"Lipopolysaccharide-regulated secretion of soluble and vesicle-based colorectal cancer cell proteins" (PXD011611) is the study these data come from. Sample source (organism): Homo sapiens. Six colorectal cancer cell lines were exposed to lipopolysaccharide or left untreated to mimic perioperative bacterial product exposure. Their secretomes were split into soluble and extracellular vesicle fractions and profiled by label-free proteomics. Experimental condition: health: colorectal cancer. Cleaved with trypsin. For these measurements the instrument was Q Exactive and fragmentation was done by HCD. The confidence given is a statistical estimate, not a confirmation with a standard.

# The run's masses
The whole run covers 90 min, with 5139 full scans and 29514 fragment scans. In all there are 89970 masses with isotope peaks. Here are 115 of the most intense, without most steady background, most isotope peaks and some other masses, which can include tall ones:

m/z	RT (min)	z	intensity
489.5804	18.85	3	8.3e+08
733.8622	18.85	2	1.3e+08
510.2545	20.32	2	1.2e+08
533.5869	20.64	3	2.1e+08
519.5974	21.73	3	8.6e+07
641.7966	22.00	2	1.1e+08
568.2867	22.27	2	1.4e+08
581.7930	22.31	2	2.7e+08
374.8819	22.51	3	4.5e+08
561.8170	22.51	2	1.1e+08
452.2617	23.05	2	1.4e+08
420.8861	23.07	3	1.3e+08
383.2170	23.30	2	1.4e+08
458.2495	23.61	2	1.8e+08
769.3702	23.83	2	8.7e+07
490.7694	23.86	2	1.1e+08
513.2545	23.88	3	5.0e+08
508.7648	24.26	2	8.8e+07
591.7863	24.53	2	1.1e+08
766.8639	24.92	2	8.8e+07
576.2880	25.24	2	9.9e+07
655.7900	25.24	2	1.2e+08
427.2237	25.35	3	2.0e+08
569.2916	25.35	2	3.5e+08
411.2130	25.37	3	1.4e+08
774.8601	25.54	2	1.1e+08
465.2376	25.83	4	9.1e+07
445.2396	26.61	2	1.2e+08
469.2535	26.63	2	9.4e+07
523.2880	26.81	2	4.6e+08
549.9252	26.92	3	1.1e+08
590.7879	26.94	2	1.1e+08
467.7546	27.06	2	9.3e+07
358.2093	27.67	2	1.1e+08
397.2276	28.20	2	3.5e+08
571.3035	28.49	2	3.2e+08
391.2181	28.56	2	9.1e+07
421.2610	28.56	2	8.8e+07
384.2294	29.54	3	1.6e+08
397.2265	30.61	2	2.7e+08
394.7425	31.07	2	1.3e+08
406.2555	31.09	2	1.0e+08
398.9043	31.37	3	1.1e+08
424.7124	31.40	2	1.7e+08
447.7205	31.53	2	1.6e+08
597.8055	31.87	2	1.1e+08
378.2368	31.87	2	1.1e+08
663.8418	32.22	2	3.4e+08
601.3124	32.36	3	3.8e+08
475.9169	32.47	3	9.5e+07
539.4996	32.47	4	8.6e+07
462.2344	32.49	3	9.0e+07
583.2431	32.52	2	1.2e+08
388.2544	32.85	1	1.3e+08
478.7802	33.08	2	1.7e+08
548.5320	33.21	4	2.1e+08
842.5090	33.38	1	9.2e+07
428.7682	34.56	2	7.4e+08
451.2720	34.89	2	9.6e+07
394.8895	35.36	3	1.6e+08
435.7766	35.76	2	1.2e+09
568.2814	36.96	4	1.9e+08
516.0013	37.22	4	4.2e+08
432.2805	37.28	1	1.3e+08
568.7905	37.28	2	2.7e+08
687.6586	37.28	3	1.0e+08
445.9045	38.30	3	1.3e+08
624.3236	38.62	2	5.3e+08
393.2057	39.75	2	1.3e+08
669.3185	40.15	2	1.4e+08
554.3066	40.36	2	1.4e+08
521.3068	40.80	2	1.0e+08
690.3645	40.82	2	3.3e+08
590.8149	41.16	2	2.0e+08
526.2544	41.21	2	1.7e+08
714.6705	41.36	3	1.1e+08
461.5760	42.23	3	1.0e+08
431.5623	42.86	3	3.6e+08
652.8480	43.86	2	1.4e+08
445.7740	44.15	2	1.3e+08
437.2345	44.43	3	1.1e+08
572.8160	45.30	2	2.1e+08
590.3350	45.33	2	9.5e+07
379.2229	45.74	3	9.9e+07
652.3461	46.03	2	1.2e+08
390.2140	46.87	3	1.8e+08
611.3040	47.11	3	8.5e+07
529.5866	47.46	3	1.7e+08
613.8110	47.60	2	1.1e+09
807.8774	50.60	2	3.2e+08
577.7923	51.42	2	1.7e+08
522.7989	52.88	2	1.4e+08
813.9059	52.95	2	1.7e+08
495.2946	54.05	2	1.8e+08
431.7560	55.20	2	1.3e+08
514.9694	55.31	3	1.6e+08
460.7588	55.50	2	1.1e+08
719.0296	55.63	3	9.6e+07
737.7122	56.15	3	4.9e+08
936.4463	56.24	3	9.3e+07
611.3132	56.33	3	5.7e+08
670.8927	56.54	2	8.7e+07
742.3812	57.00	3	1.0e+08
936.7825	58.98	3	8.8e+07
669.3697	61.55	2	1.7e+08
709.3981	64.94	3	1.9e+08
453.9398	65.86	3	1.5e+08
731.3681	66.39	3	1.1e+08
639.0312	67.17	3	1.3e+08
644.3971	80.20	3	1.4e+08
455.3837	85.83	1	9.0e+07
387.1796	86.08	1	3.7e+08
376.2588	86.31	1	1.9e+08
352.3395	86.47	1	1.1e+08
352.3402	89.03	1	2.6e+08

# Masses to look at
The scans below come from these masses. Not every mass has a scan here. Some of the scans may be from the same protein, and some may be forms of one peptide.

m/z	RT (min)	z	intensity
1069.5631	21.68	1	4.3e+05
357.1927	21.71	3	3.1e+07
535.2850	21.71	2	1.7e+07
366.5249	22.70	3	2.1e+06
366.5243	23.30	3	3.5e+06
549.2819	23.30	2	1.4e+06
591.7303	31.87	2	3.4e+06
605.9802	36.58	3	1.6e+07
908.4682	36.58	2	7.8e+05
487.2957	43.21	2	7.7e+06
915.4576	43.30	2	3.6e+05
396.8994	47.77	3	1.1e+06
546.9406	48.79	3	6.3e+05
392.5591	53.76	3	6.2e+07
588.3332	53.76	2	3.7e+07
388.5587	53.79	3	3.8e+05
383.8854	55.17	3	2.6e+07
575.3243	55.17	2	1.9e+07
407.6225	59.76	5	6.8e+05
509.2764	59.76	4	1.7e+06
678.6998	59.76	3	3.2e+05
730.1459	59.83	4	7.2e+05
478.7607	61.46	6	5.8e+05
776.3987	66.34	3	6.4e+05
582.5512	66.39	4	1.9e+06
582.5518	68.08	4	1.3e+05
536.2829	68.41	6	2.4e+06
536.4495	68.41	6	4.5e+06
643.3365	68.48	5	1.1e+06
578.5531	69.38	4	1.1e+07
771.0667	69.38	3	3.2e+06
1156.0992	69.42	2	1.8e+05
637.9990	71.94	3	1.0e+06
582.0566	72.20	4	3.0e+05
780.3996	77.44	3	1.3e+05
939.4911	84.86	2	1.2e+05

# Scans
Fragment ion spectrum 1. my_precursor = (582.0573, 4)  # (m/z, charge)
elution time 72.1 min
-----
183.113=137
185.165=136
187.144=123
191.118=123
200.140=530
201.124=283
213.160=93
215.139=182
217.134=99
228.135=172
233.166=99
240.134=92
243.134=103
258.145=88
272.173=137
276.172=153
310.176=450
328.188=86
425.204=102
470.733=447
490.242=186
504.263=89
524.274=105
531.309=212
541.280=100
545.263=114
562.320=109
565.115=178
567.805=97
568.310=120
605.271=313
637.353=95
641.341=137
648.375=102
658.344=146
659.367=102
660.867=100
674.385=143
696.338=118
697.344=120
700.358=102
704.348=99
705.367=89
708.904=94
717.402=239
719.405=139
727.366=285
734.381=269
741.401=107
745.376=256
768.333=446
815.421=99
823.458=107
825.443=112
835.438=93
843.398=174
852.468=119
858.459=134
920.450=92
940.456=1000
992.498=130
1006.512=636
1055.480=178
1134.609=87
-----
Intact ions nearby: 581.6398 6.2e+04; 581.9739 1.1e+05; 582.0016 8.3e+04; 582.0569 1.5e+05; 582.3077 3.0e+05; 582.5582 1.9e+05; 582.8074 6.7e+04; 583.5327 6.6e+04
What each peak is: 310.176 y2 | 328.188 internal-LVD | 425.204 y3 | 524.274 y4 | 545.263 b5 | 567.805 y9++ | 568.310 y9++ isotope | 637.353 y5 | 641.341 y10++ | 658.344 b6 | 697.344 internal-PEE[Methyl]LVD | 727.366 b7-H2O | 734.381 y11++ | 745.376 b7 | 825.443 y13-H2O++ | 858.459 b8 | 1006.512 y8 | 1134.609 y9
Interpretation: SAEKEISLWFKPEE[Methyl]LVDYK (prob. 45%); SAEKEISLWFKPE[Methyl]ELVDYK (prob. 45%)
Same sequence; the site is what is uncertain.
Protein: Nucleoside diphosphate kinase B (NME2, P22392)

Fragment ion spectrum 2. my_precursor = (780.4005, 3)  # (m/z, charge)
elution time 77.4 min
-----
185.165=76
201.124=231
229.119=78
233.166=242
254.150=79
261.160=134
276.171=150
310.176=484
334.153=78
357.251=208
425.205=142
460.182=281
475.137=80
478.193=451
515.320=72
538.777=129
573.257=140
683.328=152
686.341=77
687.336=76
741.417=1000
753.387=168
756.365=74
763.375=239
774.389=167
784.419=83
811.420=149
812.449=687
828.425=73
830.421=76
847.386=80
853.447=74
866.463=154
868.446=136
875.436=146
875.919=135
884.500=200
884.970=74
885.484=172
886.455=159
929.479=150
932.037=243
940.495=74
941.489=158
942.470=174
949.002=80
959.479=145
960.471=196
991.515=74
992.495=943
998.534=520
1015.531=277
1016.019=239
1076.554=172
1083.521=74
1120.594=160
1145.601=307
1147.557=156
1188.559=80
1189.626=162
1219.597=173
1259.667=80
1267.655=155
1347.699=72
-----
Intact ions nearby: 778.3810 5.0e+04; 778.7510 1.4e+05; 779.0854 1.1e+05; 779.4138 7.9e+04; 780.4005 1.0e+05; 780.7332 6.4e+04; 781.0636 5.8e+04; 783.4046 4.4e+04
What each peak is: 310.176 y2 | 425.205 y3 | 573.257 b5 | 683.328 internal-PEELVD | 686.341 b6 | 774.389 prec-H2O+++ | 868.446 b8-H2O | 886.455 b8 | 949.002 b16-H2O++ | 992.495 y8 | 1120.594 y9 | 1219.597 b10 | 1267.655 y10 | 1347.699 b11
Interpretation: S[Formyl]AEKEISLWFKPEELVDYK (prob. 30%); [Formyl]-SAEKEISLWFKPEELVDYK (prob. 5%)
Same sequence; the site is what is uncertain.
Protein: Nucleoside diphosphate kinase B (NME2, P22392), if the peptide is right

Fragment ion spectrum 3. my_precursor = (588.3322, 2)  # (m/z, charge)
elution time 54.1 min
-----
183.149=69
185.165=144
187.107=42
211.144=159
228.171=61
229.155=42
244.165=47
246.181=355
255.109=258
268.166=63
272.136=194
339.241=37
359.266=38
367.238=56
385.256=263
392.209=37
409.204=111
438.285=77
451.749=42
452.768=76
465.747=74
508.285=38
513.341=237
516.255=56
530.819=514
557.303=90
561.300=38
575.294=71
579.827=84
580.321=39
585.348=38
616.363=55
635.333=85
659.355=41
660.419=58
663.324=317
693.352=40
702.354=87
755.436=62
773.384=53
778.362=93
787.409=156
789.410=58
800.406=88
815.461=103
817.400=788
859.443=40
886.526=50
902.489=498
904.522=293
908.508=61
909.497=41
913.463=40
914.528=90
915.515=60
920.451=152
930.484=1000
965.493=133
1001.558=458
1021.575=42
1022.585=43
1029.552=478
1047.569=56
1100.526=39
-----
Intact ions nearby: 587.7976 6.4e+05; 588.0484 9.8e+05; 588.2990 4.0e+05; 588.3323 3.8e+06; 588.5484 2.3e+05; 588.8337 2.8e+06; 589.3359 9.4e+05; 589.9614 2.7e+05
What each peak is: 228.171 y2-H2O | 229.155 y2-NH3 | 246.181 y2 | 255.109 b2-NH3 | 268.166 internal-PGL | 272.136 b2 | 359.266 y3 | 409.204 b7++ | 452.768 y8++ | 465.747 b8++ | 513.341 y5 | 516.255 b4 | 530.819 y9++ | 635.333 a5 | 659.355 internal-PFFPGL | 663.324 b5 | 789.410 a7 | 817.400 b7 | 902.489 a8 | 904.522 y8 | 913.463 b8-NH3 | 930.484 b8 | 1001.558 a9 | 1029.552 b9
Interpretation: DRPFFPGLVK (prob. 99%)
Protein: Nucleoside diphosphate kinase B (NME2, P22392) (or a close relative)

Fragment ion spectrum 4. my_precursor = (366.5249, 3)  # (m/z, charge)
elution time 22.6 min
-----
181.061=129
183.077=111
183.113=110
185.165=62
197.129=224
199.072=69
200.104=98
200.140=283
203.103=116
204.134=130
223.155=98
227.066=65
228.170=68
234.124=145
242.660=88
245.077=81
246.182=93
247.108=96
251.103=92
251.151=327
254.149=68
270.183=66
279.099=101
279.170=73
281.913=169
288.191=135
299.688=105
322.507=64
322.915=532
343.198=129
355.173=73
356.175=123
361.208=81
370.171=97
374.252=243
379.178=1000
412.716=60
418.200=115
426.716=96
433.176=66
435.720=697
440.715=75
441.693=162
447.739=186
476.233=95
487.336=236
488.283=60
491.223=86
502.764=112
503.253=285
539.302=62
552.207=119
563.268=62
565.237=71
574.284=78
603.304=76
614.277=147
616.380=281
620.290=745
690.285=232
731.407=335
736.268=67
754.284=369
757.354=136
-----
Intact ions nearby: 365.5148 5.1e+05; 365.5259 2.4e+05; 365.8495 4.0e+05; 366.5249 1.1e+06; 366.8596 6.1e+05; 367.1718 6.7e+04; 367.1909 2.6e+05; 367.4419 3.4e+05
What each peak is: 200.140 a2 | 228.170 y2-H2O | 246.182 y2 | 343.198 y3-H2O | 361.208 y3 | 370.171 y7-H2O++ | 379.178 y7++ | 426.716 y8-H2O++ | 435.720 y8++ | 476.233 y4 | 563.268 y5 | 620.290 y6 | 757.354 y7
Interpretation: NIIHGSDS[Formyl]VK (prob. 90%)
Protein: Nucleoside diphosphate kinase B (NME2, P22392) (or a close relative)

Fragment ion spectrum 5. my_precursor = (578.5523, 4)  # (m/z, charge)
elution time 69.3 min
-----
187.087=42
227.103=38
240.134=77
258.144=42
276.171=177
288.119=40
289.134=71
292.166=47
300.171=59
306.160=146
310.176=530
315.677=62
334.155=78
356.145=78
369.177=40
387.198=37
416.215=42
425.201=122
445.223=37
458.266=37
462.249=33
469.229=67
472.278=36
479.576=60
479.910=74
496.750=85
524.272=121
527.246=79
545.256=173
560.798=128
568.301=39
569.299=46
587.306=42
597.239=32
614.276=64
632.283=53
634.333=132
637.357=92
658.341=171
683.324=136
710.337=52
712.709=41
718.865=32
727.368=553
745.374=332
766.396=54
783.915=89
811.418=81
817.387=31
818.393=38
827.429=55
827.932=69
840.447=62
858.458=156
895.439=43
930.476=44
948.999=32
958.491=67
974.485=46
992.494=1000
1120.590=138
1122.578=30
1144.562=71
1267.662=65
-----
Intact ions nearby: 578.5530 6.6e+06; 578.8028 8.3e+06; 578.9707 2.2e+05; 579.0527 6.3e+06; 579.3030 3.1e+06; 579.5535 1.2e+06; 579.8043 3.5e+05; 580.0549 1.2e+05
What each peak is: 227.103 internal-PE | 240.134 internal-EK-H2O | 258.144 internal-EK | 276.171 internal-FK | 288.119 b3 | 292.166 y2-H2O | 300.171 internal-LW | 306.160 internal-WF-CO | 310.176 y2 | 334.155 internal-WF | 356.145 internal-PEE | 416.215 b4 | 425.201 y3 | 462.249 internal-WFK | 469.229 internal-PEEL | 496.750 y8++ | 524.272 y4 | 527.246 b5-H2O | 545.256 b5 | 560.798 y9++ | 568.301 internal-PEELV | 587.306 b10-H2O++ | 634.333 y10++ | 637.357 y5 | 658.341 b6 | 683.324 internal-PEELVD | 718.865 y11-NH3++ | 727.368 y11++ | 745.374 b7 | 766.396 y6 | 783.915 y12++ | 827.429 y13++ | 827.932 y13++ isotope | 840.447 b8-H2O | 858.458 b8 | 895.439 y7 | 974.485 y8-H2O | 992.494 y8 | 1120.590 y9 | 1267.662 y10
Interpretation: SAEKEISLWFKPEELVDYK (prob. 99%)
Protein: Nucleoside diphosphate kinase B (NME2, P22392)

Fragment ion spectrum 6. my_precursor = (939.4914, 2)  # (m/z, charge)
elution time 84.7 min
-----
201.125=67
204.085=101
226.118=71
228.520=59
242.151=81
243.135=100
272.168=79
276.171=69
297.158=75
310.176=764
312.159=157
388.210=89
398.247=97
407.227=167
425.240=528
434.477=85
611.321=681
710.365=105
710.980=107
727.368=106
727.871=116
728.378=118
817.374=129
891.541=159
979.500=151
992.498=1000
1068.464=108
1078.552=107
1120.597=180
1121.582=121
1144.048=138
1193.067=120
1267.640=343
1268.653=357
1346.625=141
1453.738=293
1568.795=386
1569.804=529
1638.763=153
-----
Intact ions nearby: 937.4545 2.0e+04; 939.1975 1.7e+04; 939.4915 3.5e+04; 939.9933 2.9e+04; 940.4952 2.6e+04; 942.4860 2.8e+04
Relative to scan 5, this peptide measures about 433.21 Da lighter. Shared peaks include scan 5's y2, y8, y9, y10 and y11++. Moved by the same mass: that scan's b7 to 312.159 (b3 here), b8 to 425.240 (b4 here).
What each peak is: 243.135 b2 | 276.171 internal-FK | 310.176 y2 | 312.159 b3 | 407.227 b4-H2O | 425.240 b4 | 611.321 b5 | 727.368 y11++ | 727.871 y11++ isotope | 728.378 y11++ 2nd isotope | 992.498 y8 | 1120.597 y9 | 1267.640 y10 | 1268.653 y10 isotope | 1453.738 y11 | 1568.795 b13 | 1569.804 b13 isotope
Interpretation: EIS[Dehydrated]LWFKPEELVDYK (prob. 75%); E[Dehydrated]ISLWFKPEELVDYK (prob. 10%)
Same sequence; the site is what is uncertain.
Protein: Nucleoside diphosphate kinase B (NME2, P22392)

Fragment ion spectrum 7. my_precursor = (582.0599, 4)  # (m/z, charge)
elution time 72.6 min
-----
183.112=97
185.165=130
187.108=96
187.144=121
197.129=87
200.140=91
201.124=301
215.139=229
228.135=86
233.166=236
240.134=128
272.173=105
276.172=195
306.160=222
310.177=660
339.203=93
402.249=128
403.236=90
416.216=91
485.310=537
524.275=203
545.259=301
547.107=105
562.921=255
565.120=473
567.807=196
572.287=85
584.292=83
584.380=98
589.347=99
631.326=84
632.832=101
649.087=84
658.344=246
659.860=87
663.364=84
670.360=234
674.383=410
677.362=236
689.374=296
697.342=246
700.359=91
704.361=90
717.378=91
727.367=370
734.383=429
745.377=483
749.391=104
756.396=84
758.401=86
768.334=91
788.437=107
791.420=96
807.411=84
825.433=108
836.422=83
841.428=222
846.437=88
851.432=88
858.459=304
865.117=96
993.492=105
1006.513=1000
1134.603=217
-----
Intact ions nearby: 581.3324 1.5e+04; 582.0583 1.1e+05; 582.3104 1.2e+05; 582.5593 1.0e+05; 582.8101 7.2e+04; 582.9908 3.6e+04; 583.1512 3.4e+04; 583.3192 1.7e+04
What each peak is: 183.112 internal-IS-H2O | 201.124 internal-IS | 276.172 internal-FK | 310.177 y2 | 416.216 b4 | 524.275 y4 | 545.259 b5 | 567.807 y9++ | 632.832 y10-NH3++ | 658.344 b6 | 697.342 internal-PEE[Methyl]LVD | 717.378 a7 | 727.367 b7-H2O | 734.383 y11++ | 745.377 b7 | 825.433 y13-H2O++ | 836.422 b14-NH3++ | 841.428 b8-NH3 | 858.459 b8 | 1006.513 y8 | 1134.603 y9
Interpretation: SAEKEISLWFKPEE[Methyl]LVDYK (prob. 45%); SAEKEISLWFKPE[Methyl]ELVDYK (prob. 45%)
Same sequence; the site is what is uncertain.
Protein: Nucleoside diphosphate kinase B (NME2, P22392)

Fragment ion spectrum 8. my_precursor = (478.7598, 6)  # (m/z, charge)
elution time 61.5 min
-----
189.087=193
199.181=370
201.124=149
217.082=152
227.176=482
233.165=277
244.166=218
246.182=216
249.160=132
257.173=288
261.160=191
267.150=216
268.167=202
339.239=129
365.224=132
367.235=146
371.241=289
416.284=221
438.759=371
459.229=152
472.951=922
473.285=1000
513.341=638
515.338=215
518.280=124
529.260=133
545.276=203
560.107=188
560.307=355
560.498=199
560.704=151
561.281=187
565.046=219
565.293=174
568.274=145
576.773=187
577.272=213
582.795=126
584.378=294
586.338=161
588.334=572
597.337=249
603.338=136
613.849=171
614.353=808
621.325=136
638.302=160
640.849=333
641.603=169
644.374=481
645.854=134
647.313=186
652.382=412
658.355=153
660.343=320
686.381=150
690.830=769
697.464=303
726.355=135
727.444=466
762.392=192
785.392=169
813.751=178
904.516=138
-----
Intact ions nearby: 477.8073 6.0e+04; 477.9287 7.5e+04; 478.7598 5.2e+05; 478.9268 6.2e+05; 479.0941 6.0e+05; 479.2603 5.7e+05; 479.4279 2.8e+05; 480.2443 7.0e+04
What each peak is: 246.182 y2 | 257.173 y5++ | 268.167 internal-PGL | 367.235 internal-PGLV | 416.284 y4 | 472.951 y12+++ | 473.285 y12+++ isotope | 513.341 y5 | 588.334 y10++ | 603.338 y15+++ | 652.382 y11++ | 726.355 b12++
Interpretation: ASEEHLKQHYIDLKDRPFFPGLVK (prob. 90%)
Protein: Nucleoside diphosphate kinase B (NME2, P22392) (or a close relative)

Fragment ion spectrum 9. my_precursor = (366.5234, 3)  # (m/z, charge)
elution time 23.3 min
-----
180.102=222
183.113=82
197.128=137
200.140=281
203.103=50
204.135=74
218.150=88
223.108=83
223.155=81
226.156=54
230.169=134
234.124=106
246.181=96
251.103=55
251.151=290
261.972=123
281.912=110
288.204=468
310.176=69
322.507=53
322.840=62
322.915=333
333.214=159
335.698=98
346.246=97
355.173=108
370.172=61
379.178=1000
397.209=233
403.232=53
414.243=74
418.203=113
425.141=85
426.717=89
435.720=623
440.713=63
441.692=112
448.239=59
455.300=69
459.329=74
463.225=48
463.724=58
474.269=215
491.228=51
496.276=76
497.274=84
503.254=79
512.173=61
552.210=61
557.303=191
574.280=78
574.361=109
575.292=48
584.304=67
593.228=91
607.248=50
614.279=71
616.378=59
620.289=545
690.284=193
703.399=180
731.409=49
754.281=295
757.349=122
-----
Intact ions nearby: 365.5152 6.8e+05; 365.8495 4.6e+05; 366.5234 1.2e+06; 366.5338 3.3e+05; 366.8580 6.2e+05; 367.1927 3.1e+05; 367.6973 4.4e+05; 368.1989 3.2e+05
The same precursor as scan 4. A modification may sit on another residue here, which would move the fragments between the two sites. The peaks in common include scan 4's y2, y6, y7, y7++ and y8++.
What each peak is: 200.140 a2 | 246.181 y2 | 333.214 y3 | 370.172 y7-H2O++ | 379.178 y7++ | 425.141 internal-HGS[Formyl]D | 426.717 y8-H2O++ | 435.720 y8++ | 448.239 y4 | 620.289 y6 | 757.349 y7
Interpretation: NIIHGS[Formyl]DSVK (prob. 85%)
Protein: Nucleoside diphosphate kinase B (NME2, P22392) (or a close relative)

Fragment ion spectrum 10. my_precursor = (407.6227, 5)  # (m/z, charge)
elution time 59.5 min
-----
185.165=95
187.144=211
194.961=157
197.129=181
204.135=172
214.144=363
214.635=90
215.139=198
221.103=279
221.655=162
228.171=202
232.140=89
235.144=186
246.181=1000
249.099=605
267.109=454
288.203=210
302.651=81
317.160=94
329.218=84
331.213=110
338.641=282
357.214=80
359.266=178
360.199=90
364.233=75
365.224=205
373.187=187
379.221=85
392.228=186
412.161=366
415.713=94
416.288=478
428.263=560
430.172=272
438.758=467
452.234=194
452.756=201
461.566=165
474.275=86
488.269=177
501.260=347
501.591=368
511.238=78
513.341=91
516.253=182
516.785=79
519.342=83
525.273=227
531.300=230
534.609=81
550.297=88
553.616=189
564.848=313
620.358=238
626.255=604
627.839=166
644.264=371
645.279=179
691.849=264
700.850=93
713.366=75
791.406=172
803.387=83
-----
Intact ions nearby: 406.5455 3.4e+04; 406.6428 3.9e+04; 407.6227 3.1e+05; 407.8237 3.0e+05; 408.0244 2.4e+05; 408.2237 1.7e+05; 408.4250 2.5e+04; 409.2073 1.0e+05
What each peak is: 228.171 y2-H2O | 246.181 y2 | 249.099 b2-H2O | 267.109 b2 | 357.214 internal-DLK | 359.266 y3 | 412.161 b3-H2O | 416.288 y4 | 430.172 b3 | 516.253 internal-DRPF | 626.255 b5-H2O | 644.264 b5 | 691.849 b11-H2O++ | 700.850 b11++
Interpretation: EHYVDLKDRPFFAGLVK (prob. 90%)
Protein: a variant or close relative of Nucleoside diphosphate kinase B (NME2, P22392)

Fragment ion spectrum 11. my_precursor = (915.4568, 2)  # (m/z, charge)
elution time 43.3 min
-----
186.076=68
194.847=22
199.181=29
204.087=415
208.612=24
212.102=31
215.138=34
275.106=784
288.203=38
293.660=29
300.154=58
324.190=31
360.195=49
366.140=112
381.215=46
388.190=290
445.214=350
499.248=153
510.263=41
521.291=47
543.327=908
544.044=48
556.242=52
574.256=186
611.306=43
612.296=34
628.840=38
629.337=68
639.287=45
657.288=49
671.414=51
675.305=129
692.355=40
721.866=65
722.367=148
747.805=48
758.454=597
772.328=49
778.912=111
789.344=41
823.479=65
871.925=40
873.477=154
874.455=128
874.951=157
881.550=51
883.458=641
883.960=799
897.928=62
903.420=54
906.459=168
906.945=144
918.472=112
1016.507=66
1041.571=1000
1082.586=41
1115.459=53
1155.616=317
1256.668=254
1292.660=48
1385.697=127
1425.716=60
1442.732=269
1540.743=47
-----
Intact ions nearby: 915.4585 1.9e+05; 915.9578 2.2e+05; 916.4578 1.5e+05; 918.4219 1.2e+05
What each peak is: 212.102 internal-NP | 215.138 internal-TI | 275.106 b2 | 288.203 y2 | 300.154 internal-LGE | 324.190 b3-CH4SO | 360.195 a3 | 381.215 b4-CH4SO | 388.190 b3 | 445.214 b4 | 521.291 y10++ | 543.327 y5 | 556.242 b5-H2O | 574.256 b5 | 611.306 b6-CH4SO | 628.840 y12++ | 657.288 b6-H2O | 671.414 y6 | 675.305 b6 | 721.866 y14++ | 758.454 y7 | 772.328 b7-NH3 | 789.344 b7 | 873.477 y8 | 883.458 prec-CH4SO++ | 883.960 prec-CH4SO++ isotope | 906.459 prec-H2O++ | 906.945 prec-NH3++ | 1041.571 y10 | 1155.616 y11 | 1256.668 y12 | 1385.697 y13 | 1425.716 y14-NH3 | 1442.732 y14
Interpretation: [Formyl]-VM[Oxidation]LGETNPADSKPGTIR (prob. 85%)
Protein: Nucleoside diphosphate kinase B (NME2, P22392) (or a close relative)

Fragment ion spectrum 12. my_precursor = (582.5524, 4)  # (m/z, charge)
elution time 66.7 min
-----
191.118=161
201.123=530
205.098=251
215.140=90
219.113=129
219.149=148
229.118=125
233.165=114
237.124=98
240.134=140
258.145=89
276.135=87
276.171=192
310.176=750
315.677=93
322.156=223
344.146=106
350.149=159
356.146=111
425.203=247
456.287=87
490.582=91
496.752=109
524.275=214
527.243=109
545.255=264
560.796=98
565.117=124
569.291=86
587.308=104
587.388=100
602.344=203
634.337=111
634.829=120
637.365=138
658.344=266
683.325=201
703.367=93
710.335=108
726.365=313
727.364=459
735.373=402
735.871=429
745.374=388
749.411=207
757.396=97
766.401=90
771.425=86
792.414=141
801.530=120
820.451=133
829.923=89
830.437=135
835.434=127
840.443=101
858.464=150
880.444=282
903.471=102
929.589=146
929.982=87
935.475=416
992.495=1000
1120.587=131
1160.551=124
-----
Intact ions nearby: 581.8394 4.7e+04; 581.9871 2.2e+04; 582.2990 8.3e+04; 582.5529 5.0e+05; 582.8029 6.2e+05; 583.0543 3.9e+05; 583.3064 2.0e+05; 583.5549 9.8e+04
Relative to scan 5, this peptide measures about 16.00 Da heavier. Shared peaks include scan 5's y4, y5, y6, y8, y8++, y9, y9++ and y10++. Shifted by that mass, divided by the ion's charge: that scan's y11++ to 735.373, y13++ to 835.434.
What each peak is: 201.123 internal-IS | 240.134 internal-EK-H2O | 258.145 internal-EK | 276.171 internal-FK | 310.176 y2 | 322.156 internal-W[Oxidation]F-CO | 350.149 internal-W[Oxidation]F | 356.146 internal-PEE | 425.203 y3 | 490.582 y11+++ | 496.752 y8++ | 524.275 y4 | 527.243 b5-H2O | 545.255 b5 | 560.796 y9++ | 634.337 y10++ | 637.365 y5 | 658.344 b6 | 683.325 internal-PEELVD | 726.365 y11-H2O++ | 727.364 b7-H2O | 735.373 y11++ | 735.871 y11++ isotope | 745.374 b7 | 766.401 y6 | 835.434 y13++ | 840.443 b8-H2O | 858.464 b8 | 992.495 y8 | 1120.587 y9
Interpretation: SAEKEISLW[Oxidation]FKPEELVDYK (prob. 90%)
Protein: Nucleoside diphosphate kinase B (NME2, P22392)

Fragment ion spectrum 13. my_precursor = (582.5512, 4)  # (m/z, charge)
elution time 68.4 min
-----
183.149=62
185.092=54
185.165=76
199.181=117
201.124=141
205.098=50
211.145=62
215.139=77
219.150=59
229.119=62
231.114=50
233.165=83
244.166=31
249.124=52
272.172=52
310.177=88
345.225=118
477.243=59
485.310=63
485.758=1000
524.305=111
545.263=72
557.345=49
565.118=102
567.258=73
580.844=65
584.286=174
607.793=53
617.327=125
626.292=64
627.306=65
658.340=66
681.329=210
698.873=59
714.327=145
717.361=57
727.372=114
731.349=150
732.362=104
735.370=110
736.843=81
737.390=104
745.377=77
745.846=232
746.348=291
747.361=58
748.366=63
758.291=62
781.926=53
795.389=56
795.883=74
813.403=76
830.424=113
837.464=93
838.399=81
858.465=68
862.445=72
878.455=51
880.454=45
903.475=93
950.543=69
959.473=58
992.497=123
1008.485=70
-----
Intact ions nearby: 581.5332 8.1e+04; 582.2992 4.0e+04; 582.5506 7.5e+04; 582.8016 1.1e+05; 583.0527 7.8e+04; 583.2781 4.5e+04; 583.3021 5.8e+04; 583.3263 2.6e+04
What each peak is: 310.177 y2 | 545.263 b5 | 658.340 b6 | 727.372 b7-H2O | 735.370 y11++ | 745.377 b7 | 858.465 b8 | 992.497 y8
Interpretation: SAEKEISLW[Oxidation]FKPEELVDYK (prob. 40%)
Protein: Nucleoside diphosphate kinase B (NME2, P22392), if the peptide is right

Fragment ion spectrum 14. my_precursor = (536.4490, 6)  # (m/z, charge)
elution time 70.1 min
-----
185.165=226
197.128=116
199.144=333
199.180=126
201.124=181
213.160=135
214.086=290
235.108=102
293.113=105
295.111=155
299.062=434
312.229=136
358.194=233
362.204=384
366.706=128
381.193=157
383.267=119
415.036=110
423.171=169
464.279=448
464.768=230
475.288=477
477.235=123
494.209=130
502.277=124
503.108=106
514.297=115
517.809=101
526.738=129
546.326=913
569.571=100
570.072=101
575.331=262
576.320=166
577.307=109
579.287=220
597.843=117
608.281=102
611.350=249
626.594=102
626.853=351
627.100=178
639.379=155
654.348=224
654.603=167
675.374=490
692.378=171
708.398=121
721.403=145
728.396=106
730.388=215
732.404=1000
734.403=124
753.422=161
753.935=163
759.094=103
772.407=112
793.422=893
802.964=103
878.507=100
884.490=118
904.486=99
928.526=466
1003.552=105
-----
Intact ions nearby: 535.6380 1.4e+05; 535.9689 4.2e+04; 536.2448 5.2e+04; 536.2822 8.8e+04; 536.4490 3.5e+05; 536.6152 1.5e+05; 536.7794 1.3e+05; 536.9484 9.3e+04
What each peak is: 295.111 b2 | 423.171 b3 | 464.279 y12+++ | 494.209 b4 | 517.809 y9++ | 575.331 y10++ | 608.281 b15+++ | 639.379 y11++ | 721.403 y18+++ | 753.422 y13++ | 759.094 y19+++ | 802.964 y14++ | 878.507 y8 | 884.490 y15++
Interpretation: FM[Oxidation]QASEDLLKEHYVDLKDRPFFAGLVK via the M+1 peak (prob. 99%)
Protein: a variant or close relative of Nucleoside diphosphate kinase B (NME2, P22392)

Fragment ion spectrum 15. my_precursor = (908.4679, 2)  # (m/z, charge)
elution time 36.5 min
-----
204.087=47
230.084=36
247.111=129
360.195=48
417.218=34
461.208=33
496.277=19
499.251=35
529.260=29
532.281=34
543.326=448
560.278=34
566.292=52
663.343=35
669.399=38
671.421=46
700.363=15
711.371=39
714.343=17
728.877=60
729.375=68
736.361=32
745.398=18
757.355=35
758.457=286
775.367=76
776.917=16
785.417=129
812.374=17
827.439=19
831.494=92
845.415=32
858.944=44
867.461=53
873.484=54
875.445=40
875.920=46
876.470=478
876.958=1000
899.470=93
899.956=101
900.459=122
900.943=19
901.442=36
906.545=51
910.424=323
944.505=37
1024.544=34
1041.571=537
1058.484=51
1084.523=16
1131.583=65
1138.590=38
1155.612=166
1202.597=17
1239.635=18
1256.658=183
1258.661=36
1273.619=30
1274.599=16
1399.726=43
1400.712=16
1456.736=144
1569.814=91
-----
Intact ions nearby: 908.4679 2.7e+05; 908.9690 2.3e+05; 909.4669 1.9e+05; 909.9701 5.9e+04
Compared with scan 11, this peptide measures about 13.98 Da lighter. The peaks in common include scan 11's y5, y6, y7, y8, y10, y11 and y12. Shifted by that mass: that scan's b5 to 560.278, b7 to 775.367.
What each peak is: 247.111 b2 | 360.195 b3 | 417.218 b4 | 461.208 internal-M[Oxidation]LGE[Methyl] | 496.277 b5-CH4SO | 499.251 internal-PADSK | 532.281 a5 | 543.326 y5 | 560.278 b5 | 671.421 y6 | 700.363 y13++ | 711.371 b7-CH4SO | 714.343 b14++ | 728.877 y14++ | 729.375 y14++ isotope | 757.355 b7-H2O | 758.457 y7 | 775.367 b7 | 776.917 y15-NH3++ | 785.417 y15++ | 858.944 y16++ | 873.484 y8 | 876.470 prec-CH4SO++ | 899.470 prec-H2O++ | 899.956 prec-NH3++ | 900.459 prec-NH3++ isotope | 944.505 y9 | 1024.544 y10-NH3 | 1041.571 y10 | 1058.484 b10 | 1138.590 y11-NH3 | 1155.612 y11 | 1239.635 y12-NH3 | 1256.658 y12 | 1273.619 b12 | 1399.726 y13 | 1456.736 y14 | 1569.814 y15
Interpretation: VM[Oxidation]LGE[Methyl]TNPADSKPGTIR (prob. 90%)
Protein: Nucleoside diphosphate kinase B (NME2, P22392) (or a close relative)

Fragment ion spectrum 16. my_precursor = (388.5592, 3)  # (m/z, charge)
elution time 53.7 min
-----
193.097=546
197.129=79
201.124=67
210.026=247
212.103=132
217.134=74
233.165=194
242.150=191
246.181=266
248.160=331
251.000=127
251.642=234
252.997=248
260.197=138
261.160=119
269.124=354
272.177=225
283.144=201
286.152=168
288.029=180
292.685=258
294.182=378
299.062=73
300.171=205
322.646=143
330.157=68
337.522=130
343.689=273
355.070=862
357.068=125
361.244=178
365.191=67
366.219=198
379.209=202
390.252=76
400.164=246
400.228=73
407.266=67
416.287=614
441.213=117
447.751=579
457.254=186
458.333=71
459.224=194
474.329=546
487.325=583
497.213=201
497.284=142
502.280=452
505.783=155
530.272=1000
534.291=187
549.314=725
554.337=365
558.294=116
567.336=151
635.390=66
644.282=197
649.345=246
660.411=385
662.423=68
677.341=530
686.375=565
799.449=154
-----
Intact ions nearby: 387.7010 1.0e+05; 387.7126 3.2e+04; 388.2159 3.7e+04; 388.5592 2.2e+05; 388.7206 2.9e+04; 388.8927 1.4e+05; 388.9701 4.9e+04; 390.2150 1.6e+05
What each peak is: none
Interpretation: no confident match

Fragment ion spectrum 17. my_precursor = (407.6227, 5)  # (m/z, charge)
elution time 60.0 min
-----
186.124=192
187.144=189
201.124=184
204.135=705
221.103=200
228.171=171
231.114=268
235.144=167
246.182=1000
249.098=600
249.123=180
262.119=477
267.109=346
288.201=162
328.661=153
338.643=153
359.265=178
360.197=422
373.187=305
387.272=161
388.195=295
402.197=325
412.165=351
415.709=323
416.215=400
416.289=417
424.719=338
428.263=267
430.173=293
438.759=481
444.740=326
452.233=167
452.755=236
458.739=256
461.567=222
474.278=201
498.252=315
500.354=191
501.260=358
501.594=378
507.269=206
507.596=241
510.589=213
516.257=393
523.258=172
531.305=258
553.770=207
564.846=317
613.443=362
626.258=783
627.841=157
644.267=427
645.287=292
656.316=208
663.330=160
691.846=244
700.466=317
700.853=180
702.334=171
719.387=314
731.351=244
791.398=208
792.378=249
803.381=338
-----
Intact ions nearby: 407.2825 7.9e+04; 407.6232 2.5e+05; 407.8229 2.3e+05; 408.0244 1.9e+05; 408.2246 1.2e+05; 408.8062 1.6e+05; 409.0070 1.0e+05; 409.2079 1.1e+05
Same precursor as scan 10. Recurring here: that scan's b2, b3, b5, b11++, y2, y3 and y4.
What each peak is: 228.171 y2-H2O | 246.182 y2 | 249.098 b2-H2O | 267.109 b2 | 359.265 y3 | 412.165 b3-H2O | 416.289 y4 | 430.173 b3 | 516.257 internal-DRPF | 626.258 b5-H2O | 644.267 b5 | 691.846 b11-H2O++ | 700.853 b11++
Interpretation: EHYVDLKDRPFFAGLVK (prob. 90%)
Protein: a variant or close relative of Nucleoside diphosphate kinase B (NME2, P22392)

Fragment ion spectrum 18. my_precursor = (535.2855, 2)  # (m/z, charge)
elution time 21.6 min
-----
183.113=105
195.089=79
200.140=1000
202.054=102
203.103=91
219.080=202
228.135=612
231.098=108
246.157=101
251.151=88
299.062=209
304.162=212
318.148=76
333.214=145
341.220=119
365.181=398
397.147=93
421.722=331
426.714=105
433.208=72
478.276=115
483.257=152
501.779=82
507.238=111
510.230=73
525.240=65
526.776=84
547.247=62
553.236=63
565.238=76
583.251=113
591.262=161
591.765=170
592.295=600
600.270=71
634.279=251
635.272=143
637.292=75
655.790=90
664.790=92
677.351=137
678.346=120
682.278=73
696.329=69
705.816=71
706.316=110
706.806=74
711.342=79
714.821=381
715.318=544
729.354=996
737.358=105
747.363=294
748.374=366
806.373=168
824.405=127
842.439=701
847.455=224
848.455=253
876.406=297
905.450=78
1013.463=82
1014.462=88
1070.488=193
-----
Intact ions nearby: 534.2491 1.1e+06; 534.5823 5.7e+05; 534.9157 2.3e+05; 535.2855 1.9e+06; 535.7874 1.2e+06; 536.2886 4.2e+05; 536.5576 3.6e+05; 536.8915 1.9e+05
Against scan 9, the neutral mass is about 27.99 Da lighter. The peaks in common include scan 9's y3. Shifted by that mass, divided by the ion's charge: scan 9's y6 to 592.295, y7 to 729.354, y7++ to 365.181, y8++ to 421.722.
What each peak is: 195.089 internal-HG | 200.140 a2 | 228.135 b2 | 251.151 internal-IH | 333.214 y3 | 341.220 b3 | 365.181 y7++ | 397.147 internal-HGSD | 421.722 y8++ | 478.276 b4 | 526.776 prec-NH3++ | 592.295 y6 | 711.342 y7-H2O | 729.354 y7 | 737.358 b7 | 806.373 b8-H2O | 842.439 y8 | 905.450 b9-H2O
Interpretation: NIIHGSDSVK (prob. 99%)
Protein: Nucleoside diphosphate kinase B (NME2, P22392) (or a close relative)

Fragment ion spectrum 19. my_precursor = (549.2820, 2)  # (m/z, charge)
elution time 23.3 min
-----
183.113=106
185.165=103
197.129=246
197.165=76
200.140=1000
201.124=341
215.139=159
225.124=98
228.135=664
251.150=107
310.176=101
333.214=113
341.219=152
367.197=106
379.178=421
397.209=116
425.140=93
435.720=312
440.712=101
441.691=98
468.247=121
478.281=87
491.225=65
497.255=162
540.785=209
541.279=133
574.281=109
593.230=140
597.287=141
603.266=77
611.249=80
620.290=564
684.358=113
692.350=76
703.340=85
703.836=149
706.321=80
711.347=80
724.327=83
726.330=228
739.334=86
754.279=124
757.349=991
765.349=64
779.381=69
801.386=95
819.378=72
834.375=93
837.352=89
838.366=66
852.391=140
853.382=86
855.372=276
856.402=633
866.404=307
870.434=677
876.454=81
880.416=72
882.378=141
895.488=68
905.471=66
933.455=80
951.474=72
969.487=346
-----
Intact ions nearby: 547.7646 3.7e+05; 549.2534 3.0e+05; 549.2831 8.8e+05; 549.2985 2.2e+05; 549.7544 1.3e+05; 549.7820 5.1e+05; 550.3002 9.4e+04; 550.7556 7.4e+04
Same neutral mass as scan 9, in a different charge state and at about the same time. Recurring here: scan 9's y3, y6, y7, y7++ and y8++.
What each peak is: 200.140 a2 | 228.135 b2 | 251.150 internal-IH | 333.214 y3 | 341.219 b3 | 379.178 y7++ | 425.140 internal-HGS[Formyl]D | 435.720 y8++ | 478.281 b4 | 603.266 y6-NH3 | 620.290 y6 | 739.334 y7-H2O | 757.349 y7 | 765.349 b7 | 834.375 b8-H2O | 852.391 b8 | 870.434 y8
Interpretation: NIIHGS[Formyl]DSVK (prob. 85%)
Protein: Nucleoside diphosphate kinase B (NME2, P22392) (or a close relative)

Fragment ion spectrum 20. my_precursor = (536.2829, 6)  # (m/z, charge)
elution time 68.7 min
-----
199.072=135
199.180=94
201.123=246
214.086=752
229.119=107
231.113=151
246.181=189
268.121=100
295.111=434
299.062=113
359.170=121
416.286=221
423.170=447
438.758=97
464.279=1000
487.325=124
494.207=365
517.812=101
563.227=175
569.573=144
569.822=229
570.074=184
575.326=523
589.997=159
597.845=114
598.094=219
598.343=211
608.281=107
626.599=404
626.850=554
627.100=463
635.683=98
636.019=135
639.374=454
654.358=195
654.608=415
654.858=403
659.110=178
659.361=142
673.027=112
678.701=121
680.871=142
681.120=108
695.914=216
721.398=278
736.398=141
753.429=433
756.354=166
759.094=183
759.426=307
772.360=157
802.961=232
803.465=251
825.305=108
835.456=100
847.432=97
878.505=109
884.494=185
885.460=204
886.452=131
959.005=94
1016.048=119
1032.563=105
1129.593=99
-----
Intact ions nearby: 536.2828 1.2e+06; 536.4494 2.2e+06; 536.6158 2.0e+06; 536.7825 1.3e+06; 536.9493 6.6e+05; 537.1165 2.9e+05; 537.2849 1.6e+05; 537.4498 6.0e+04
What each peak is: 201.123 internal-DL-CO | 229.119 internal-DL | 231.113 b2-CH4SO | 246.181 y2 | 295.111 b2 | 359.170 b3-CH4SO | 416.286 y4 | 423.170 b3 | 464.279 y12+++ | 487.325 y5 | 494.207 b4 | 517.812 y9++ | 563.227 b5-H2O | 575.326 y10++ | 589.997 y15+++ | 608.281 b15+++ | 635.683 y16+++ | 636.019 y16+++ isotope | 639.374 y11++ | 678.701 y17+++ | 695.914 y12++ | 721.398 y18+++ | 753.429 y13++ | 759.094 y19+++ | 759.426 y19+++ isotope | 802.961 y14++ | 803.465 y14++ isotope | 825.305 b7 | 884.494 y15++
Interpretation: FM[Oxidation]QASEDLLKEHYVDLKDRPFFAGLVK (prob. 99%)
Protein: a variant or close relative of Nucleoside diphosphate kinase B (NME2, P22392)

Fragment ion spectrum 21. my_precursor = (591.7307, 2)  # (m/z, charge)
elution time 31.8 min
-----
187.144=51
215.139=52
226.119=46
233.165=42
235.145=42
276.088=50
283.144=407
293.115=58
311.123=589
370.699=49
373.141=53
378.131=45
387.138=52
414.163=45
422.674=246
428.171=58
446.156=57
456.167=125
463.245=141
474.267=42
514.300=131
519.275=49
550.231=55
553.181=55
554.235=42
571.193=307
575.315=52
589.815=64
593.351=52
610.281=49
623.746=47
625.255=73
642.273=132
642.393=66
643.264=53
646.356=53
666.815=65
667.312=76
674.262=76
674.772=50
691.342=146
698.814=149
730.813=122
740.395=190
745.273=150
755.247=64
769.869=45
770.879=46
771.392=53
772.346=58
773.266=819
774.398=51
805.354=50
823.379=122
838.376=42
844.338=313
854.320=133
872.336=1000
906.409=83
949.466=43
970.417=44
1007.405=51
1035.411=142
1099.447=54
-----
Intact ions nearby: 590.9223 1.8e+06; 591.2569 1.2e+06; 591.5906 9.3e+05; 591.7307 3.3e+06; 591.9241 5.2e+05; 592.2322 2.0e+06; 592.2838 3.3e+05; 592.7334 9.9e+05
What each peak is: 293.115 y2-H2O | 311.123 y2 | 378.131 b6-H2O++ | 387.138 b6++ | 428.171 a4 | 456.167 b4 | 553.181 b5-H2O | 554.235 internal-HDW[Oxidation]V | 571.193 b5 | 745.273 a6 | 755.247 b6-H2O | 773.266 b6 | 844.338 a7 | 854.320 b7-H2O | 872.336 b7 | 1007.405 a8 | 1035.411 b8
Interpretation: SC[Carbamidomethyl]AHDW[Oxidation]VYE (prob. 90%)
Protein: Nucleoside diphosphate kinase B (NME2, P22392) (or a close relative)

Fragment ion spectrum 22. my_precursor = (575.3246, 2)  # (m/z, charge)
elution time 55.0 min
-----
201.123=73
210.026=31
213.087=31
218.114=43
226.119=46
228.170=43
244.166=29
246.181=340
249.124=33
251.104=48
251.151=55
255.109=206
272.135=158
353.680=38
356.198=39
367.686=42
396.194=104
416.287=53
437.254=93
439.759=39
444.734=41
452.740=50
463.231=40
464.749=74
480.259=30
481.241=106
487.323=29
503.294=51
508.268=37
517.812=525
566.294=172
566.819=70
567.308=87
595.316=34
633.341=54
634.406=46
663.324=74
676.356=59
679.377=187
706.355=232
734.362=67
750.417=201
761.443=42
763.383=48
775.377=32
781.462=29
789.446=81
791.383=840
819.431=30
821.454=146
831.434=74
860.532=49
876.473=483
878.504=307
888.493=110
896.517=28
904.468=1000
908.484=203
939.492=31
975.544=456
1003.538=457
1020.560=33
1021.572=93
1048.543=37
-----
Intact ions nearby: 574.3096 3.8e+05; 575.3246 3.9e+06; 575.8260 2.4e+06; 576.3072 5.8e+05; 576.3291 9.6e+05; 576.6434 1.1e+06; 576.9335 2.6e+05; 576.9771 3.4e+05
Compared with scan 20, this peptide measures about 2063.02 Da lighter. Shared peaks include that scan's y2, y4, y5 and y9++.
What each peak is: 228.170 y2-H2O | 244.166 y5++ | 246.181 y2 | 255.109 b2-NH3 | 272.135 b2 | 367.686 b6++ | 396.194 b7++ | 416.287 y4 | 439.759 y8++ | 452.740 b8++ | 463.231 internal-PFFA | 487.323 y5 | 517.812 y9++ | 633.341 internal-PFFAGL | 663.324 b5 | 734.362 b6 | 781.462 y7 | 791.383 b7 | 876.473 a8 | 904.468 b8 | 975.544 a9 | 1003.538 b9
Interpretation: DRPFFAGLVK (prob. 99%)
Protein: a variant or close relative of Nucleoside diphosphate kinase B (NME2, P22392)
Probably mixed in: IHTEPQLSAALEYVR, charge 3, m/z 576.31; its peaks: 251.151 b2 | 437.254 y3 | 481.241 b4 | 566.294 y4 | 679.377 y5 | 706.355 b6 | 750.417 y6 | 819.431 b7 | 821.454 y7 | 908.484 y8 | 1021.572 y9 | 1048.543 b10

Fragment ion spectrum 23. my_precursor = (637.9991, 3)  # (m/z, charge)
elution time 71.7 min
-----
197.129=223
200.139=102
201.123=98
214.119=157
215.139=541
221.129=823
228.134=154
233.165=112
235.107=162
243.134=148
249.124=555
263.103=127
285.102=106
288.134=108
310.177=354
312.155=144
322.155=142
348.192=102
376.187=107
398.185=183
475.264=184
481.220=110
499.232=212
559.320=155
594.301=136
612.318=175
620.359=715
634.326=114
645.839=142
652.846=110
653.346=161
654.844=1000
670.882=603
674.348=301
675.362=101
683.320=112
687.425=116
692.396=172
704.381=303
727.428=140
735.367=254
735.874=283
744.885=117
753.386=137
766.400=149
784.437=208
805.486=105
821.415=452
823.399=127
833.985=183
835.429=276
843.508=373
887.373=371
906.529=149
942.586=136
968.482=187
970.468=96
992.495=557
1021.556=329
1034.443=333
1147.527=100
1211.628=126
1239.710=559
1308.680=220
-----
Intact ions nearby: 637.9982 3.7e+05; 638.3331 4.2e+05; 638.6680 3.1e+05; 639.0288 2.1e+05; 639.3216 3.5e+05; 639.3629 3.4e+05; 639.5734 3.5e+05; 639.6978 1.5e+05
What each peak is: 215.139 a2 | 243.134 b2 | 310.177 y2 | 312.155 b3-H2O | 634.326 y10++ | 735.367 y11++ | 735.874 b12-NH3++ | 766.400 y6 | 835.429 y13++ | 992.495 y8
Interpretation: EISLW[Oxidation]FKPEELVDYK (prob. 40%)
Protein: Nucleoside diphosphate kinase B (NME2, P22392), if the peptide is right

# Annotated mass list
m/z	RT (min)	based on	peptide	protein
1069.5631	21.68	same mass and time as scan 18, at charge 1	NIIHGSDSVK	NME2 (or a close relative)
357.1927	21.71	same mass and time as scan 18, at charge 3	NIIHGSDSVK	NME2 (or a close relative)
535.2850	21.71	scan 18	NIIHGSDSVK	NME2 (or a close relative)
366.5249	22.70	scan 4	NIIHGSDS[Formyl]VK	NME2 (or a close relative)
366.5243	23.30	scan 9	NIIHGS[Formyl]DSVK	NME2 (or a close relative)
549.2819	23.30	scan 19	NIIHGS[Formyl]DSVK	NME2 (or a close relative)
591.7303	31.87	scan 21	SC[Carbamidomethyl]AHDW[Oxidation]VYE	NME2 (or a close relative)
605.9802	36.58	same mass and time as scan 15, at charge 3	VM[Oxidation]LGE[Methyl]TNPADSKPGTIR	NME2 (or a close relative)
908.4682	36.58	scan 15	VM[Oxidation]LGE[Methyl]TNPADSKPGTIR	NME2 (or a close relative)
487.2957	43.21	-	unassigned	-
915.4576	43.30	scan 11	[Formyl]-VM[Oxidation]LGETNPADSKPGTIR	NME2 (or a close relative)
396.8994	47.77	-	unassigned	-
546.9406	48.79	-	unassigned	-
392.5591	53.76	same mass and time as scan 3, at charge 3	DRPFFPGLVK	NME2 (or a close relative)
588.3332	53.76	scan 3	DRPFFPGLVK	NME2 (or a close relative)
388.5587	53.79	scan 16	unassigned	-
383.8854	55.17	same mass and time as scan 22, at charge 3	DRPFFAGLVK	a variant or close relative of NME2
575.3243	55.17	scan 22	DRPFFAGLVK	a variant or close relative of NME2
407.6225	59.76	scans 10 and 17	EHYVDLKDRPFFAGLVK	a variant or close relative of NME2
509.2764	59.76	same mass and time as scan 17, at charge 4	EHYVDLKDRPFFAGLVK	a variant or close relative of NME2
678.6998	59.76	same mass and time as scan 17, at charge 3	EHYVDLKDRPFFAGLVK	a variant or close relative of NME2
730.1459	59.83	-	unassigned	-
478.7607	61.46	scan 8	ASEEHLKQHYIDLKDRPFFPGLVK	NME2 (or a close relative)
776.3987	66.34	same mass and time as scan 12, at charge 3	SAEKEISLW[Oxidation]FKPEELVDYK	NME2
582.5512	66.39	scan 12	SAEKEISLW[Oxidation]FKPEELVDYK	NME2
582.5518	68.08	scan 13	SAEKEISLW[Oxidation]FKPEELVDYK (only a guess)	NME2, if the peptide is right
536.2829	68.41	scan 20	FM[Oxidation]QASEDLLKEHYVDLKDRPFFAGLVK	a variant or close relative of NME2
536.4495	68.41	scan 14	FM[Oxidation]QASEDLLKEHYVDLKDRPFFAGLVK via the M+1 peak	a variant or close relative of NME2
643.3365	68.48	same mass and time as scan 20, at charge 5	FM[Oxidation]QASEDLLKEHYVDLKDRPFFAGLVK	a variant or close relative of NME2
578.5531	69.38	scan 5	SAEKEISLWFKPEELVDYK	NME2
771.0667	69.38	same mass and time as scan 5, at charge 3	SAEKEISLWFKPEELVDYK	NME2
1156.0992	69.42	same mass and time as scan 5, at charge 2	SAEKEISLWFKPEELVDYK	NME2
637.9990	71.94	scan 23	EISLW[Oxidation]FKPEELVDYK (only a guess)	NME2, if the peptide is right
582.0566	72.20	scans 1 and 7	SAEKEISLWFKPEE[Methyl]LVDYK (site uncertain)	NME2
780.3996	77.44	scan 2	S[Formyl]AEKEISLWFKPEELVDYK (only a guess)	NME2, if the peptide is right
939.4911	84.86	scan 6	EIS[Dehydrated]LWFKPEELVDYK (site uncertain)	NME2

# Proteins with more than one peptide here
- Scans 1, 3, 4, 5, 6, 7, 8, 9, 10, 11, 12, 14, 15, 17, 18, 19, 20, 21 and 22: 10 peptides of Nucleoside diphosphate kinase B (NME2, P22392) or of its close relatives. Scans 2, 13 and 23 may belong here too.